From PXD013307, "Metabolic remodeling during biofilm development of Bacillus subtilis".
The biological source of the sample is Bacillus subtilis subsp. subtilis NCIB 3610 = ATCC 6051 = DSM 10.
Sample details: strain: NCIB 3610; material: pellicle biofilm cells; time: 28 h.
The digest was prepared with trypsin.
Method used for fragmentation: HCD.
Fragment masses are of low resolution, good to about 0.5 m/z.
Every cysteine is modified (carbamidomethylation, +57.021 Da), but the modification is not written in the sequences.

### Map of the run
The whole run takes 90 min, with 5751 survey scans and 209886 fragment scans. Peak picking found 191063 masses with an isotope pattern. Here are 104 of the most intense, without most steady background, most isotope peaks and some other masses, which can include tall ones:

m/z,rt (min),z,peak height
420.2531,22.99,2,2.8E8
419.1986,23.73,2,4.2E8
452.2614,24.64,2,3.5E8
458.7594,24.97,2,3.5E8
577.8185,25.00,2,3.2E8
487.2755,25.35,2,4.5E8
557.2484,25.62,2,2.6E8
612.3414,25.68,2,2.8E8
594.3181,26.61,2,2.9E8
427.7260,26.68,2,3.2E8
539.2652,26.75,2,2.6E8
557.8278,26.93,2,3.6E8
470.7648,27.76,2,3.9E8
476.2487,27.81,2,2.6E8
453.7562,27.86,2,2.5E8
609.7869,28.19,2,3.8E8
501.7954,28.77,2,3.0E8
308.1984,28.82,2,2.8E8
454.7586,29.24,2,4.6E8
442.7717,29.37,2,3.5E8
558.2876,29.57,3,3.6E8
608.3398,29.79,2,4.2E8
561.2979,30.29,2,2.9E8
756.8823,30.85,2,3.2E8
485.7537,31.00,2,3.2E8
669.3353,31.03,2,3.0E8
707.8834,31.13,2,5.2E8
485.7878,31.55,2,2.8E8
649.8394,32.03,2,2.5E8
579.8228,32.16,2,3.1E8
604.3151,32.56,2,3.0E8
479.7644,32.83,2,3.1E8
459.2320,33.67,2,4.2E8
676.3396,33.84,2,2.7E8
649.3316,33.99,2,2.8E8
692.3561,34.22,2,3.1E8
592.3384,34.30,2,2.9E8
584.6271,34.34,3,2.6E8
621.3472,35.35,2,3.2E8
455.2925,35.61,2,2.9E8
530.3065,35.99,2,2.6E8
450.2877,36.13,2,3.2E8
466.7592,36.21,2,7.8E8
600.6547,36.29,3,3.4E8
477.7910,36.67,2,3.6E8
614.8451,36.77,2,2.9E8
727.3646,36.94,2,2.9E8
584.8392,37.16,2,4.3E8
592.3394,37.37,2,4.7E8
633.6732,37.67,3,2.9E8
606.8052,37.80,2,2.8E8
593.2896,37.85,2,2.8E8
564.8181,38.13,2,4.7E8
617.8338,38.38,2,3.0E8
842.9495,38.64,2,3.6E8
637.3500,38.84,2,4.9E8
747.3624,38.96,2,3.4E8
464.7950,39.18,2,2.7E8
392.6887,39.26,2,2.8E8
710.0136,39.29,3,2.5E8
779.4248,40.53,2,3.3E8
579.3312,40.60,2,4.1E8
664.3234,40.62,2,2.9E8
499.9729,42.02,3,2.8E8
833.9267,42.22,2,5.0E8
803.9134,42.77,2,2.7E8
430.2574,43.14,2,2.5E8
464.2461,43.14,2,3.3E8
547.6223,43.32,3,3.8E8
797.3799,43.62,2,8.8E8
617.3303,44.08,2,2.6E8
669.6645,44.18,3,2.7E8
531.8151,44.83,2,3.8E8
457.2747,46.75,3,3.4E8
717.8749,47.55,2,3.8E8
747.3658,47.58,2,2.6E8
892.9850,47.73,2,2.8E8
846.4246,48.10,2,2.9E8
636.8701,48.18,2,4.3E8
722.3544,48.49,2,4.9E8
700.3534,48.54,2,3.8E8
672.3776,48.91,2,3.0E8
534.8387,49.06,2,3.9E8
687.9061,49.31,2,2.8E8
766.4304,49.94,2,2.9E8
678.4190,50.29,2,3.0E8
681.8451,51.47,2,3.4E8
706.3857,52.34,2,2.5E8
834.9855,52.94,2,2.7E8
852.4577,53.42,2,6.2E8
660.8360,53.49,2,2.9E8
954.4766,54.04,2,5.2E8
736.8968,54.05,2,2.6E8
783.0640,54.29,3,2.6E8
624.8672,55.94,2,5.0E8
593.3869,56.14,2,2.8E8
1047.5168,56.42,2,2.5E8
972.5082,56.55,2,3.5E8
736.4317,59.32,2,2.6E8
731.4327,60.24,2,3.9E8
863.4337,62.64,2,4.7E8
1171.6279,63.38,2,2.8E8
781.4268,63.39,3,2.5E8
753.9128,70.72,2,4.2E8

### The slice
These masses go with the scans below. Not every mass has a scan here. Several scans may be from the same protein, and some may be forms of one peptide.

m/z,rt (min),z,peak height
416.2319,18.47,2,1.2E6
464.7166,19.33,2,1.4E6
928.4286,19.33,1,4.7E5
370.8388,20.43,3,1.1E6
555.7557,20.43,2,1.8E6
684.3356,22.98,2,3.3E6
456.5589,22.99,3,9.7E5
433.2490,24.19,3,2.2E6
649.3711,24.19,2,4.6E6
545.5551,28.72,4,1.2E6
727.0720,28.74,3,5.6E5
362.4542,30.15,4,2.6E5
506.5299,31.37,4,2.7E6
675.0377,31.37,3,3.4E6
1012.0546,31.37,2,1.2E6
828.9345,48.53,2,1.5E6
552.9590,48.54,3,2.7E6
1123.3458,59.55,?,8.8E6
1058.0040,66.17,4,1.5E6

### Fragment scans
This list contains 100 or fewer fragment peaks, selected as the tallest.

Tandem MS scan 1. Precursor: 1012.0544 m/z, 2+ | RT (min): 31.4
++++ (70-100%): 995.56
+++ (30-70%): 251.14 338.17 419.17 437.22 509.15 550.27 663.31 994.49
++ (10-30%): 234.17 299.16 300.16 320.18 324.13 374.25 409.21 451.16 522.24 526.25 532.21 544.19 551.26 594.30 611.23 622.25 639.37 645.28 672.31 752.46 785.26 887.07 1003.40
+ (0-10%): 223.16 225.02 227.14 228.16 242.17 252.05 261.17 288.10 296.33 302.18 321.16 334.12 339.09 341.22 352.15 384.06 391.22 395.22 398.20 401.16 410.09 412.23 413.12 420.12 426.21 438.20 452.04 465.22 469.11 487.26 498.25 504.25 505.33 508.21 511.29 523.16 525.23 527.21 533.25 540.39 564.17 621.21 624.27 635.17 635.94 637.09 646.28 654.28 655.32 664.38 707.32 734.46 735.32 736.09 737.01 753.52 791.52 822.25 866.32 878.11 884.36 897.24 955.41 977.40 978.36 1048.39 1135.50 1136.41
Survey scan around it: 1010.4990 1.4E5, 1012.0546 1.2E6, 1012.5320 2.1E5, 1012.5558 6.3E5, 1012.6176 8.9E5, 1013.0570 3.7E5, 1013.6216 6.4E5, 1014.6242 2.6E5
Peak identities:
* 550.27 = b5+
* 251.14 = b2+
* 437.22 = b4+
* 419.17 = b4-H2O+
* 663.31 = b6+
* 338.17 = b3+
* 522.24 = a5+
* 320.18 = b3-H2O+
* 532.21 = b5-H2O+
* 645.28 = b6-H2O+
* 551.26 = b5+ isotope
* 451.16 = y3+
* 409.21 = a4+
* 887.07 = y15++
* 223.16 = a2+
* 420.12 = b4-H2O+ isotope
* 1048.39 = y8+
* 791.52 = b7+
* 438.20 = b4+ isotope
* 1135.50 = y9+
* 664.38 = b6+ isotope
* 646.28 = b6-H2O+ isotope
* 288.10 = y2+
* 533.25 = b5-H2O+ isotope
* 1136.41 = y9+ isotope
Proposed peptide: LHSVIIKPSPENQEYIR (0.99)
From: tRNA uridine 5-carboxymethylaminomethyl modification enzyme MnmG (mnmG, P25812)

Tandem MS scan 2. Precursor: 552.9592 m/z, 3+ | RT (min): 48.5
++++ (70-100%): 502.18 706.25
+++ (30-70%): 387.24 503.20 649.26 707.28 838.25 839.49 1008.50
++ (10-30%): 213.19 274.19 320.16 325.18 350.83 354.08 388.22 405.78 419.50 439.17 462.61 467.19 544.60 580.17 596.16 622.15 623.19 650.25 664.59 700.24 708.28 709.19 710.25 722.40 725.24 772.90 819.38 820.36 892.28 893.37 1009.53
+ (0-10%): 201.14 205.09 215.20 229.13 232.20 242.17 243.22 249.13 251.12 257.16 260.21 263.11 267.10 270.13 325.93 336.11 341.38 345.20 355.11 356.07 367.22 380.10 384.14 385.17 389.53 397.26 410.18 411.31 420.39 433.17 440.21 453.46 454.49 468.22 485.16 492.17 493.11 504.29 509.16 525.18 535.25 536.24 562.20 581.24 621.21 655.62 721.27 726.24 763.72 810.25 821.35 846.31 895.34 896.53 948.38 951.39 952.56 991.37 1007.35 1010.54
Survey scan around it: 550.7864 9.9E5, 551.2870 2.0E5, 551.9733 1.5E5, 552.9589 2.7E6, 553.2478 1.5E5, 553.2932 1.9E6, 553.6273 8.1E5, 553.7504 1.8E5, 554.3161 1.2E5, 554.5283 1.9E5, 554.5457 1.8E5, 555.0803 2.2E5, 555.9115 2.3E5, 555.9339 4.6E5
Peak identities:
* 706.25 = y6+
* 502.18 = y4+
* 838.25 = b7+
* 387.24 = y3+
* 1008.50 = b9+
* 649.26 = y5+
* 503.20 = y4+ isotope
* 709.19 = b6+
* 467.19 = b4+
* 388.22 = y3+ isotope
* 1009.53 = b9+ isotope
* 274.19 = y2+
* 580.17 = b5+
* 819.38 = y7+
* 439.17 = a4+
* 664.59 = y11++
* 596.16 = y10++
* 325.18 = y5++
* 710.25 = b6+ isotope
* 419.50 = b7++
* 201.14 = b2+
* 468.22 = b4+ isotope
* 581.24 = b5+ isotope
* 562.20 = b5-H2O+
* 410.18 = y7++
* 951.39 = b8+
* 948.38 = y8+
Proposed peptide: LSEHLEELGFDLVR (0.99)
From: tRNA uridine 5-carboxymethylaminomethyl modification enzyme MnmG (mnmG, P25812)

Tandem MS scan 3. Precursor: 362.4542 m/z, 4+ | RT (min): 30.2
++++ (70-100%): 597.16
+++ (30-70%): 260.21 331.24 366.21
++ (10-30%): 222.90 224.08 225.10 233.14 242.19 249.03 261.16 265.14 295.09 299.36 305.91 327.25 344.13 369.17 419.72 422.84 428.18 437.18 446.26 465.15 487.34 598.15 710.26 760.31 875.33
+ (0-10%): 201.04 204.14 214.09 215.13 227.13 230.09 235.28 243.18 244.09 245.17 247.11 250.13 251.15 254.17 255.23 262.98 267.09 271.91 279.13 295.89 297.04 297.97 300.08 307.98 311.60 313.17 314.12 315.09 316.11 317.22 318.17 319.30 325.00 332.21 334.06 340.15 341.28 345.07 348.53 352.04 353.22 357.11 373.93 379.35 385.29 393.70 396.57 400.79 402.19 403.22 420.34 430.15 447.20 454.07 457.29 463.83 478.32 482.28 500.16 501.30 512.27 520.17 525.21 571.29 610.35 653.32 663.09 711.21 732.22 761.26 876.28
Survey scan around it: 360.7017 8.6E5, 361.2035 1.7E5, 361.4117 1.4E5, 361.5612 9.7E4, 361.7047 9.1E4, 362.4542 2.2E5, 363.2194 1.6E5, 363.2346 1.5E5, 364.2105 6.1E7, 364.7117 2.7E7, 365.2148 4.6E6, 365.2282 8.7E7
Peak identities:
* 260.21 = y2+
* 331.24 = y3+
* 242.19 = b2+ or y2-H2O+
* 446.26 = y4+
* 437.18 = b4-NH3+
* 225.10 = b2-NH3+
* 305.91 = b5++
* 419.72 = b7++ or y7++
* 447.20 = y4+ isotope
* 610.35 = b5+
Proposed peptide: KIPDRIDYDAIK (0.99)
From: tRNA uridine 5-carboxymethylaminomethyl modification enzyme MnmG (mnmG, P25812)

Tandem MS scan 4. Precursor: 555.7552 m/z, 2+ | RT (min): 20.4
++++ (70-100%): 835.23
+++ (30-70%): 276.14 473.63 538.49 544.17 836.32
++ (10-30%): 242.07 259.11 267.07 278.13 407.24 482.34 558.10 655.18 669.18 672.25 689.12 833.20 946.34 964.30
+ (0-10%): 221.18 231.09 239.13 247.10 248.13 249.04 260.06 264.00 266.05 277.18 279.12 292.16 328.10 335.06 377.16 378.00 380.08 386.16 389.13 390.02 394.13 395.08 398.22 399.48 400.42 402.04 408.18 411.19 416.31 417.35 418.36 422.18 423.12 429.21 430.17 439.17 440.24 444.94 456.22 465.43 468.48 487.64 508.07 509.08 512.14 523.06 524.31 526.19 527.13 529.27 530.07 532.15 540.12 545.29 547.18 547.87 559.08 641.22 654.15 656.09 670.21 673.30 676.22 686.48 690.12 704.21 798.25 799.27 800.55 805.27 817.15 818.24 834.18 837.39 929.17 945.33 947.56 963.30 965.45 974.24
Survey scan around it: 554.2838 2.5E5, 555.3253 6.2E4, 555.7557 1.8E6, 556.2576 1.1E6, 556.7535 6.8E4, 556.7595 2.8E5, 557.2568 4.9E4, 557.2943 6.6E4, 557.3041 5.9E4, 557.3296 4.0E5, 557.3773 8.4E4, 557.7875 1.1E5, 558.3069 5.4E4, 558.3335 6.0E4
Peak identities:
* 835.23 = y6+
* 276.14 = b2+
* 544.17 = y4+
* 836.32 = y6+ isotope
* 259.11 = b2-NH3+
* 278.13 = y2+
* 672.25 = y5+
* 946.34 = b7-H2O+ or y7-NH3+
* 482.34 = y7++
* 833.20 = b6+
* 407.24 = y3+
* 655.18 = y5-NH3+
* 964.30 = b7+
* 654.15 = y5-H2O+
* 389.13 = y3-H2O+
* 248.13 = a2+
* 545.29 = y4+ isotope
* 963.30 = y7+
* 439.17 = b3+
* 526.19 = y4-H2O+
* 834.18 = b6+ isotope
* 673.30 = y5+ isotope
* 704.21 = b5+
* 411.19 = a3+
* 656.09 = y5-NH3+ isotope
* 965.45 = b7+ isotope
* 408.18 = y3+ isotope
* 945.33 = y7-H2O+
* 422.18 = b3-NH3+
Proposed peptide: FQYQHEMK (0.99)
From: tRNA uridine 5-carboxymethylaminomethyl modification enzyme MnmG (mnmG, P25812)

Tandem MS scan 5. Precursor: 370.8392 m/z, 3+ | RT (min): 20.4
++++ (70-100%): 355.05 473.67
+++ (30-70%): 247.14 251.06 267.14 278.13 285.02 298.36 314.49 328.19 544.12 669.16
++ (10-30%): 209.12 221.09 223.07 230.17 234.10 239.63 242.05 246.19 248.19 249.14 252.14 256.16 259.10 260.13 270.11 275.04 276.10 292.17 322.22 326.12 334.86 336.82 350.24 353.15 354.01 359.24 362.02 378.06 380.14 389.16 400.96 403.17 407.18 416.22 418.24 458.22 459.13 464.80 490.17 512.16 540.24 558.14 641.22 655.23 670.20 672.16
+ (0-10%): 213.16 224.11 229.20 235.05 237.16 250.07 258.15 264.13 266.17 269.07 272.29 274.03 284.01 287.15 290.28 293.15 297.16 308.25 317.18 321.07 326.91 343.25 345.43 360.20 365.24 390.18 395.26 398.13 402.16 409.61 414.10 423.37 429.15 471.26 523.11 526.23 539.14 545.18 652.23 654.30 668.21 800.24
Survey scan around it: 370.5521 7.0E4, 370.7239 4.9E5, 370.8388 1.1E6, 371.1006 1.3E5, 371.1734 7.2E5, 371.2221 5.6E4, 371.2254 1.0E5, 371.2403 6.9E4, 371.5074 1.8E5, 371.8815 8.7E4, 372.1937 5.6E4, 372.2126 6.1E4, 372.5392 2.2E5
Same neutral mass as scan 4, at another charge and at about the same time. Recurring here: scan 4's b2+, y2+, y3+, y4+ and y5+.
Peak identities:
* 544.12 = y4+
* 278.13 = y2+
* 418.24 = y6++
* 276.10 = b2+
* 407.18 = y3+
* 672.16 = y5+
* 336.82 = y5++
* 545.18 = y4+ isotope
* 284.01 = b4++
Proposed peptide: FQYQHEMK (0.98)
From: tRNA uridine 5-carboxymethylaminomethyl modification enzyme MnmG (mnmG, P25812)

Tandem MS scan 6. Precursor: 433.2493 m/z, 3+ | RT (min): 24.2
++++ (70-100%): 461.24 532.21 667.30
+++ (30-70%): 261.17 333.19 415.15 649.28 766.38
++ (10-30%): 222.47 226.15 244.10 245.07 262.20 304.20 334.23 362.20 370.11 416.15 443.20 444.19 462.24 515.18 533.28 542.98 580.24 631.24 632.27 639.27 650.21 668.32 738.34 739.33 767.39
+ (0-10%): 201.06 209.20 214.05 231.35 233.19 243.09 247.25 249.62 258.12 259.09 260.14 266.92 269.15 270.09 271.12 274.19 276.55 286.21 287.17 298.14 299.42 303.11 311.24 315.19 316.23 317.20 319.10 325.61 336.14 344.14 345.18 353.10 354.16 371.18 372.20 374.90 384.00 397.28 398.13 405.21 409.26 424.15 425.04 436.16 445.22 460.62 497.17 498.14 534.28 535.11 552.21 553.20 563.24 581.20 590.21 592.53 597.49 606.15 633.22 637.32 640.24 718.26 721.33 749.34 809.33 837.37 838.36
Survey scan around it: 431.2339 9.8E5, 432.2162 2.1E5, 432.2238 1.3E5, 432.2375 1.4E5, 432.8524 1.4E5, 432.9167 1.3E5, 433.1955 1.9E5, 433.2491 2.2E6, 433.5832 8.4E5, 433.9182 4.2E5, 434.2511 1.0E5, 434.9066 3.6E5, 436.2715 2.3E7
Peak identities:
* 532.21 = y5+
* 667.30 = b6+
* 461.24 = y4+
* 333.19 = y3+
* 649.28 = b6-H2O+
* 766.38 = b7+
* 542.98 = y10++
* 444.19 = y4-NH3+
* 533.28 = y5+ isotope
* 650.21 = b6-H2O+ isotope
* 668.32 = b6+ isotope
* 370.11 = b3+
* 580.24 = b5+
* 767.39 = b7+ isotope
* 462.24 = y4+ isotope
* 244.10 = y2-H2O+
* 443.20 = y4-H2O+
* 631.24 = y6+
* 515.18 = y5-NH3+
* 316.23 = y6++
* 837.37 = b8+
* 718.26 = y7+
* 214.05 = b2+
* 592.53 = y11++
* 563.24 = b5-NH3+
* 353.10 = b3-NH3+
* 445.22 = y4-NH3+ isotope
* 838.36 = b8+ isotope
* 581.20 = b5+ isotope
* 371.18 = b3+ isotope
Proposed peptide: NVRPLSVAQASR (0.99)
From: tRNA uridine 5-carboxymethylaminomethyl modification enzyme MnmG (mnmG, P25812)

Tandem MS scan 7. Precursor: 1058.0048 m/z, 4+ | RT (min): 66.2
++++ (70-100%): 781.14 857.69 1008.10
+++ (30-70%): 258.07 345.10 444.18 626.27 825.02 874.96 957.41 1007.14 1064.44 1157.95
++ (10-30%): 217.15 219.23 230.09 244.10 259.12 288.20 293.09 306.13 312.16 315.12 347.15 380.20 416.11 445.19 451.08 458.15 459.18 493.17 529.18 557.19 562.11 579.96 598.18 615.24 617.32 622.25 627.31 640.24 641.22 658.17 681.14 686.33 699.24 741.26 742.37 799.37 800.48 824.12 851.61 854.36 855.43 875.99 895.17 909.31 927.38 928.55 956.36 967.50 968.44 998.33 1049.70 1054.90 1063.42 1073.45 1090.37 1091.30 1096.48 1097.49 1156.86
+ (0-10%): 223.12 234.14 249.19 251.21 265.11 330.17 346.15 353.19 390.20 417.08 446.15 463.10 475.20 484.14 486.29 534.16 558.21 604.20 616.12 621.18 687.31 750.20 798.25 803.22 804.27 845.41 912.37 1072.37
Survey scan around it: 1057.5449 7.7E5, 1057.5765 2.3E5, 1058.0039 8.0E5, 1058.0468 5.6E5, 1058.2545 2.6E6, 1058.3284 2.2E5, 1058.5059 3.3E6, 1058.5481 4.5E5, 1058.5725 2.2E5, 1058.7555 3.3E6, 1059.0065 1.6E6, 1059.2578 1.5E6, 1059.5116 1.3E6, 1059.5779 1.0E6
Peak identities:
* 781.14 = y13++
* 1007.14 = y17++
* 626.27 = y5+
* 874.96 = y15++
* 825.02 = y20+++
* 854.36 = y7+
* 627.31 = y5+ isotope
* 741.26 = y6+
* 855.43 = y7+ isotope
* 312.16 = y2+
* 967.50 = y8+
* 927.38 = b8+
* 306.13 = b3+
* 1063.42 = y18++
* 909.31 = b8-H2O+
* 1096.48 = y9+
* 1090.37 = b9+
* 451.08 = b4-H2O+
* 598.18 = b5+
* 699.24 = b6+
* 1072.37 = b9-H2O+
* 798.25 = b7+
Proposed peptide: AFSYETVEYITDQLPCWLTYTSPETHEIIDSNLHR (0.99)
From: tRNA uridine 5-carboxymethylaminomethyl modification enzyme MnmG (mnmG, P25812)

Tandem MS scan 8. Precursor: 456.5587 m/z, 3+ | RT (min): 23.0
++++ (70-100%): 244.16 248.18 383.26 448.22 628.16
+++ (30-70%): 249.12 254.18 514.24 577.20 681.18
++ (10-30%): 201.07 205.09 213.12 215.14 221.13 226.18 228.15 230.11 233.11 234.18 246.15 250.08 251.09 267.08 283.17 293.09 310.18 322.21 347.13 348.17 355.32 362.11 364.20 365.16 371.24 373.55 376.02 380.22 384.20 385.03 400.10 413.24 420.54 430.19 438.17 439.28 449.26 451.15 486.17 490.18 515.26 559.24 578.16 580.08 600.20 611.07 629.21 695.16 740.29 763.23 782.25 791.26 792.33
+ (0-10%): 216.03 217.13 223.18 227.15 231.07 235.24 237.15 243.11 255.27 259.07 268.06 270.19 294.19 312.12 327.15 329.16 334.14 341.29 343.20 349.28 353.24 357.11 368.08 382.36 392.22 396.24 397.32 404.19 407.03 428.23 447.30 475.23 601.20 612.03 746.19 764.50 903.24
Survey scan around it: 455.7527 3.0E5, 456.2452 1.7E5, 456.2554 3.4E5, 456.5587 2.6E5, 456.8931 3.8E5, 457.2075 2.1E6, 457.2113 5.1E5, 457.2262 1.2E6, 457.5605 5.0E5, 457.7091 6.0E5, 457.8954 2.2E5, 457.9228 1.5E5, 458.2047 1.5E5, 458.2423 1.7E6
Peak identities:
* 383.26 = b3+
* 448.22 = y4+
* 628.16 = b5+
* 248.18 = y2+
* 254.18 = b2+
* 514.24 = b4+
* 577.20 = y5+
* 347.13 = y3+
* 629.21 = b5+ isotope
* 384.20 = b3+ isotope
* 226.18 = a2+
* 740.29 = y6+
* 578.16 = y5+ isotope
* 791.26 = b6+
* 515.26 = b4+ isotope
* 449.26 = y4+ isotope
* 396.24 = b6++
* 903.24 = b7-NH3+
* 237.15 = b2-NH3+
Proposed peptide: RPEMNYETVTK (0.99)
From: tRNA uridine 5-carboxymethylaminomethyl modification enzyme MnmG (mnmG, P25812)

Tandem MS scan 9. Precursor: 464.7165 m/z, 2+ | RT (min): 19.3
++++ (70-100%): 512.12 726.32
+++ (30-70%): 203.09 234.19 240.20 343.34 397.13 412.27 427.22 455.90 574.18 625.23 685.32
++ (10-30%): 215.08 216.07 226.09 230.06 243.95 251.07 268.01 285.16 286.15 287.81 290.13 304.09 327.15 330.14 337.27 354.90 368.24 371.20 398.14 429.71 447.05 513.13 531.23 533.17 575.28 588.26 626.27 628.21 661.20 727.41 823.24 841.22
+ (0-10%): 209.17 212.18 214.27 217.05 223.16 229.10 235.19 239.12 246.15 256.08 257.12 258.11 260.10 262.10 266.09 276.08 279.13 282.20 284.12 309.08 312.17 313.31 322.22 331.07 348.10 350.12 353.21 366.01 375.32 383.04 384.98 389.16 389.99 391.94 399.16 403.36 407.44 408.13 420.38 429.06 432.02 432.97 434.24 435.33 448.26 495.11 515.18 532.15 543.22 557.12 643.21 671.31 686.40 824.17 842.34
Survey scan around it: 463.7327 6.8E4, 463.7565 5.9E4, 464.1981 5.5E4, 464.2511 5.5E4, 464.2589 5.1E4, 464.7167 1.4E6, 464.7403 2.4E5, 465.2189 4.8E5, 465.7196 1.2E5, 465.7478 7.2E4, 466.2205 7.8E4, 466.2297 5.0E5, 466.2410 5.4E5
Peak identities:
* 512.12 = y4+
* 726.32 = y6+
* 625.23 = y5+
* 234.19 = y2+
* 397.13 = y3+
* 203.09 = b2+
* 455.90 = parent-H2O++
* 513.13 = y4+ isotope
* 304.09 = b3+
* 727.41 = y6+ isotope
* 286.15 = b3-H2O+
* 216.07 = y2-H2O+
* 841.22 = y7+
* 398.14 = y3+ isotope
* 626.27 = y5+ isotope
* 842.34 = y7+ isotope
* 276.08 = a3+
Proposed peptide: SDTIDYSK (0.99)
From: tRNA uridine 5-carboxymethylaminomethyl modification enzyme MnmG (mnmG, P25812)

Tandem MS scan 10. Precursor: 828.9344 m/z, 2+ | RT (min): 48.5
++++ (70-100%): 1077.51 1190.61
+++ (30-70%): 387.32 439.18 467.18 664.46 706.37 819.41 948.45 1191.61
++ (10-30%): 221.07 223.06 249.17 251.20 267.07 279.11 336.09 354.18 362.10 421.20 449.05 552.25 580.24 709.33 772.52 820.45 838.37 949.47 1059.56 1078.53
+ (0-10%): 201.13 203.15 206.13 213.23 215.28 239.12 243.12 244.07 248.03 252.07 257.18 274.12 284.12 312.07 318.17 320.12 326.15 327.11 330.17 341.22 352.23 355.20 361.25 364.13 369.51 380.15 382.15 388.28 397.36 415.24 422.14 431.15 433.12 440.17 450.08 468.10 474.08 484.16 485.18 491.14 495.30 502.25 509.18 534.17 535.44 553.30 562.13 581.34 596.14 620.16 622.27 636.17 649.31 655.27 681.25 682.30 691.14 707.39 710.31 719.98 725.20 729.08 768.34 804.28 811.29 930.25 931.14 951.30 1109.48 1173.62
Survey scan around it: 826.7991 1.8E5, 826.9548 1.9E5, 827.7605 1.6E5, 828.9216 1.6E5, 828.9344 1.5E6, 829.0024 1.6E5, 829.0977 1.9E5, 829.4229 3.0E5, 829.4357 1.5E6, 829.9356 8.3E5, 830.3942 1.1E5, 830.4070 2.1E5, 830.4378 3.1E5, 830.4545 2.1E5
The same neutral mass as scan 2, in a different charge state and at about the same time. The peaks in common include scan 2's y2+, y3+, y4+, y5+, y6+, y7+, y8+ and y11++.
Peak identities:
* 1077.51 = y9+
* 1190.61 = y10+
* 387.32 = y3+
* 467.18 = b4+
* 706.37 = y6+
* 664.46 = y11++
* 819.41 = y7+
* 439.18 = a4+
* 948.45 = y8+
* 1191.61 = y10+ isotope
* 552.25 = a5+
* 1078.53 = y9+ isotope
* 580.24 = b5+
* 820.45 = y7+ isotope
* 838.37 = b7+
* 1059.56 = y9-H2O+
* 449.05 = b4-H2O+
* 709.33 = b6+
* 772.52 = y13++
* 949.47 = y8+ isotope
* 502.25 = y4+
* 707.39 = y6+ isotope
* 468.10 = b4+ isotope
* 274.12 = y2+
* 649.31 = y5+
* 581.34 = b5+ isotope
* 312.07 = b3-H2O+
* 450.08 = b4-H2O+ isotope
* 257.18 = y2-NH3+
* 201.13 = b2+
* 710.31 = b6+ isotope
* 330.17 = b3+
* 388.28 = y3+ isotope
* 1173.62 = y10-NH3+
* 681.25 = a6+
Proposed peptide: LSEHLEELGFDLVR (0.99)
From: tRNA uridine 5-carboxymethylaminomethyl modification enzyme MnmG (mnmG, P25812)

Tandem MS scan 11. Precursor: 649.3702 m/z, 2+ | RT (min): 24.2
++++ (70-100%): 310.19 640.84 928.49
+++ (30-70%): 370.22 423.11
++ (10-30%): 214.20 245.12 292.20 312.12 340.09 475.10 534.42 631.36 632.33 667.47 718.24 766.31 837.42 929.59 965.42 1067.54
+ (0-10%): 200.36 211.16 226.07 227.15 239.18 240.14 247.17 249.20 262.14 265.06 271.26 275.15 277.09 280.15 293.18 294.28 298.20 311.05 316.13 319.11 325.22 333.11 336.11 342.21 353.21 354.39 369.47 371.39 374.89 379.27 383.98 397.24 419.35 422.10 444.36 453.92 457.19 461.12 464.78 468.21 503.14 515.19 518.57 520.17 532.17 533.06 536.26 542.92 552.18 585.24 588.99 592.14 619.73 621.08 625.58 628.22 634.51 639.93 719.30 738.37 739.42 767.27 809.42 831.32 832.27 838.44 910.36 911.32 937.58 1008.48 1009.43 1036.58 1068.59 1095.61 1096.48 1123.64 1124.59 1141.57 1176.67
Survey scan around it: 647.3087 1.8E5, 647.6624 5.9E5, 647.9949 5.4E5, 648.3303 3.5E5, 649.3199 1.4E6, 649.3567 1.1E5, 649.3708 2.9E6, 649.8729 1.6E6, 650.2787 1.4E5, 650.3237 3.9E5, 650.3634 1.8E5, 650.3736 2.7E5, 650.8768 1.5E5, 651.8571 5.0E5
Same neutral mass as scan 6, at another charge and at about the same time. Recurring here: that scan's b7+, b8+, y3+, y4+, y5+, y6+, y7+ and y10++.
Peak identities:
* 928.49 = y9+
* 640.84 = parent-H2O++
* 370.22 = b3+
* 929.59 = y9+ isotope
* 631.36 = y6+
* 837.42 = b8+
* 718.24 = y7+
* 214.20 = b2+
* 766.31 = b7+
* 1067.54 = y10-NH3+
* 245.12 = y2-NH3+
* 667.47 = b6+
* 632.33 = y6+ isotope
* 965.42 = b9+
* 542.92 = y10++
* 1123.64 = b11+
* 353.21 = b3-NH3+
* 316.13 = y3-NH3+ or y6++
* 419.35 = b8++
* 342.21 = a3+
* 532.17 = y5+
* 1036.58 = b10+
* 1068.59 = y10-NH3+ isotope
* 371.39 = b3+ isotope
* 767.27 = b7+ isotope
* 262.14 = y2+
* 333.11 = y3+
* 838.44 = b8+ isotope
* 719.30 = y7+ isotope
* 461.12 = y4+
* 515.19 = y5-NH3+
* 533.06 = y5+ isotope
* 1124.59 = b11+ isotope
Proposed peptide: NVRPLSVAQASR (0.99)
From: tRNA uridine 5-carboxymethylaminomethyl modification enzyme MnmG (mnmG, P25812)

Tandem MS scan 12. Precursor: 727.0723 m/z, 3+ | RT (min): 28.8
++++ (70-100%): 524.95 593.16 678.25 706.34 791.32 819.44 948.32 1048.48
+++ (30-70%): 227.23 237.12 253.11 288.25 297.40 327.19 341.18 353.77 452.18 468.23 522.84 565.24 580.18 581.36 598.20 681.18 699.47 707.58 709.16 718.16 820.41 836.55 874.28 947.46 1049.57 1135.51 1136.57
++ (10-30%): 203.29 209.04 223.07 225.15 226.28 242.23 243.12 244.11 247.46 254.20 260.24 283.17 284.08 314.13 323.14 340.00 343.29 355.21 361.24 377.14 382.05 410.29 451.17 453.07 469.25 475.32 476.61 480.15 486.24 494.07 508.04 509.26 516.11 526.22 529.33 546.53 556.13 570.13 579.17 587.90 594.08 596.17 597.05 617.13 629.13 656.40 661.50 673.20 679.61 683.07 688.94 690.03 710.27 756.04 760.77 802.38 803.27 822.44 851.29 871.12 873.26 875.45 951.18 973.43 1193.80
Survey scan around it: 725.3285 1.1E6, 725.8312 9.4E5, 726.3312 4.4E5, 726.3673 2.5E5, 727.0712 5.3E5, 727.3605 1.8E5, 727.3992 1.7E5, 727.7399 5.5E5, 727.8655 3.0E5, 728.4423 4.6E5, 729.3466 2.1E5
Compared with scan 1, this peptide measures about 156.10 Da heavier. Recurring here: that scan's y2+, y3+, y8+ and y9+. Shifted by that mass: that scan's b4+ to 593.16 (b5+ here), b5+ to 706.34 (b6+ here), b6+ to 819.44 (b7+ here), b7+ to 947.46 (b8+ here).
Peak identities:
* 706.34 = b6+
* 819.44 = b7+
* 1048.48 = y8+
* 593.16 = b5+
* 947.46 = b8+
* 353.77 = b6++
* 1135.51 = y9+
* 253.11 = b2-NH3+
* 288.25 = y2+
* 820.41 = b7+ isotope
* 297.40 = b5++
* 1049.57 = y8+ isotope
* 681.18 = y11++
* 522.84 = b9++
* 580.18 = y4+
* 1136.57 = y9+ isotope
* 822.44 = y6+
* 451.17 = y3+
* 242.23 = a2+
* 679.61 = b12++
* 802.38 = b7-NH3+
* 594.08 = b5+ isotope
* 410.29 = b7++ or b11+++
Proposed peptide: RLHSVIIKPSPENQEYIR (0.99)
From: tRNA uridine 5-carboxymethylaminomethyl modification enzyme MnmG (mnmG, P25812)

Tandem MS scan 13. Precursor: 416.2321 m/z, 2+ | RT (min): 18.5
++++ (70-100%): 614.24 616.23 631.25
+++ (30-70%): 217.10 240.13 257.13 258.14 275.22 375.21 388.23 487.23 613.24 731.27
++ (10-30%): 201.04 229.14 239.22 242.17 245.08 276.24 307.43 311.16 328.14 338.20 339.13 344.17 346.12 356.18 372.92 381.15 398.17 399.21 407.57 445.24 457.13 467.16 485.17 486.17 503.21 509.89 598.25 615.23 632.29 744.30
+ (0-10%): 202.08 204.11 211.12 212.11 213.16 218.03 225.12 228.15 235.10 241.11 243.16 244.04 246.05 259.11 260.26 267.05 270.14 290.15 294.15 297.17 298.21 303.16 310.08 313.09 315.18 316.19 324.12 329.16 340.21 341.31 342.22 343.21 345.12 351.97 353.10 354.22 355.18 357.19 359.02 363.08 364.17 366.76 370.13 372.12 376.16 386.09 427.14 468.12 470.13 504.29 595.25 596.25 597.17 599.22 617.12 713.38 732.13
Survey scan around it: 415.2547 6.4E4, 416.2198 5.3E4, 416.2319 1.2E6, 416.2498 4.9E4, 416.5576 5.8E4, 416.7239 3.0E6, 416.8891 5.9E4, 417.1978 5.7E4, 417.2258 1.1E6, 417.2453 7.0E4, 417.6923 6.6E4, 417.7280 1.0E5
Peak identities:
* 631.25 = y5+
* 375.21 = y3+
* 201.04 = b2+
* 503.21 = y4+
* 632.29 = y5+ isotope
* 485.17 = y4-H2O+
* 311.16 = b3-H2O+
* 457.13 = b4+
* 744.30 = y6+
* 376.16 = y3+ isotope
* 504.29 = y4+ isotope
Proposed peptide: SLQQVEK (0.75) / anything else (0.25)
From: tRNA uridine 5-carboxymethylaminomethyl modification enzyme MnmG (mnmG, P25812), if the peptide is right

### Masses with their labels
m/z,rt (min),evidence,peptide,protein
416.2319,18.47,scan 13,SLQQVEK (uncertain),"mnmG, if the peptide is right"
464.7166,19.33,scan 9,SDTIDYSK,mnmG
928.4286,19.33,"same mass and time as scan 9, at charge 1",SDTIDYSK,mnmG
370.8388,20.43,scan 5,FQYQHEMK,mnmG
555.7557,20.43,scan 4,FQYQHEMK,mnmG
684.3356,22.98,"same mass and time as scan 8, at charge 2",RPEMNYETVTK,mnmG
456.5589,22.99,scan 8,RPEMNYETVTK,mnmG
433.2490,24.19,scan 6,NVRPLSVAQASR,mnmG
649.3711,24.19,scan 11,NVRPLSVAQASR,mnmG
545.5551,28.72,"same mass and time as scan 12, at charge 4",RLHSVIIKPSPENQEYIR,mnmG
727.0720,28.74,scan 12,RLHSVIIKPSPENQEYIR,mnmG
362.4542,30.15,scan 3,KIPDRIDYDAIK,mnmG
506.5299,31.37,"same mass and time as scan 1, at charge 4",LHSVIIKPSPENQEYIR,mnmG
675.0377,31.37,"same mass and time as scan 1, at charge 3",LHSVIIKPSPENQEYIR,mnmG
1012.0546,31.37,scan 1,LHSVIIKPSPENQEYIR,mnmG
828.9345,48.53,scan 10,LSEHLEELGFDLVR,mnmG
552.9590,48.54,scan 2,LSEHLEELGFDLVR,mnmG
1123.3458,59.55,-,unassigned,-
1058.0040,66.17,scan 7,AFSYETVEYITDQLPCWLTYTSPETHEIIDSNLHR,mnmG

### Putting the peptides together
- Scans 1, 2, 3, 4, 5, 6, 7, 8, 9, 10, 11 and 12: 9 peptides of tRNA uridine 5-carboxymethylaminomethyl modification enzyme MnmG (mnmG, P25812). These scans cover residues 103-110, 184-197, 208-215, 227-261, 479-496, 515-525, 568-579 and 591-602 of its 628 residues. Scan 13 may belong here too.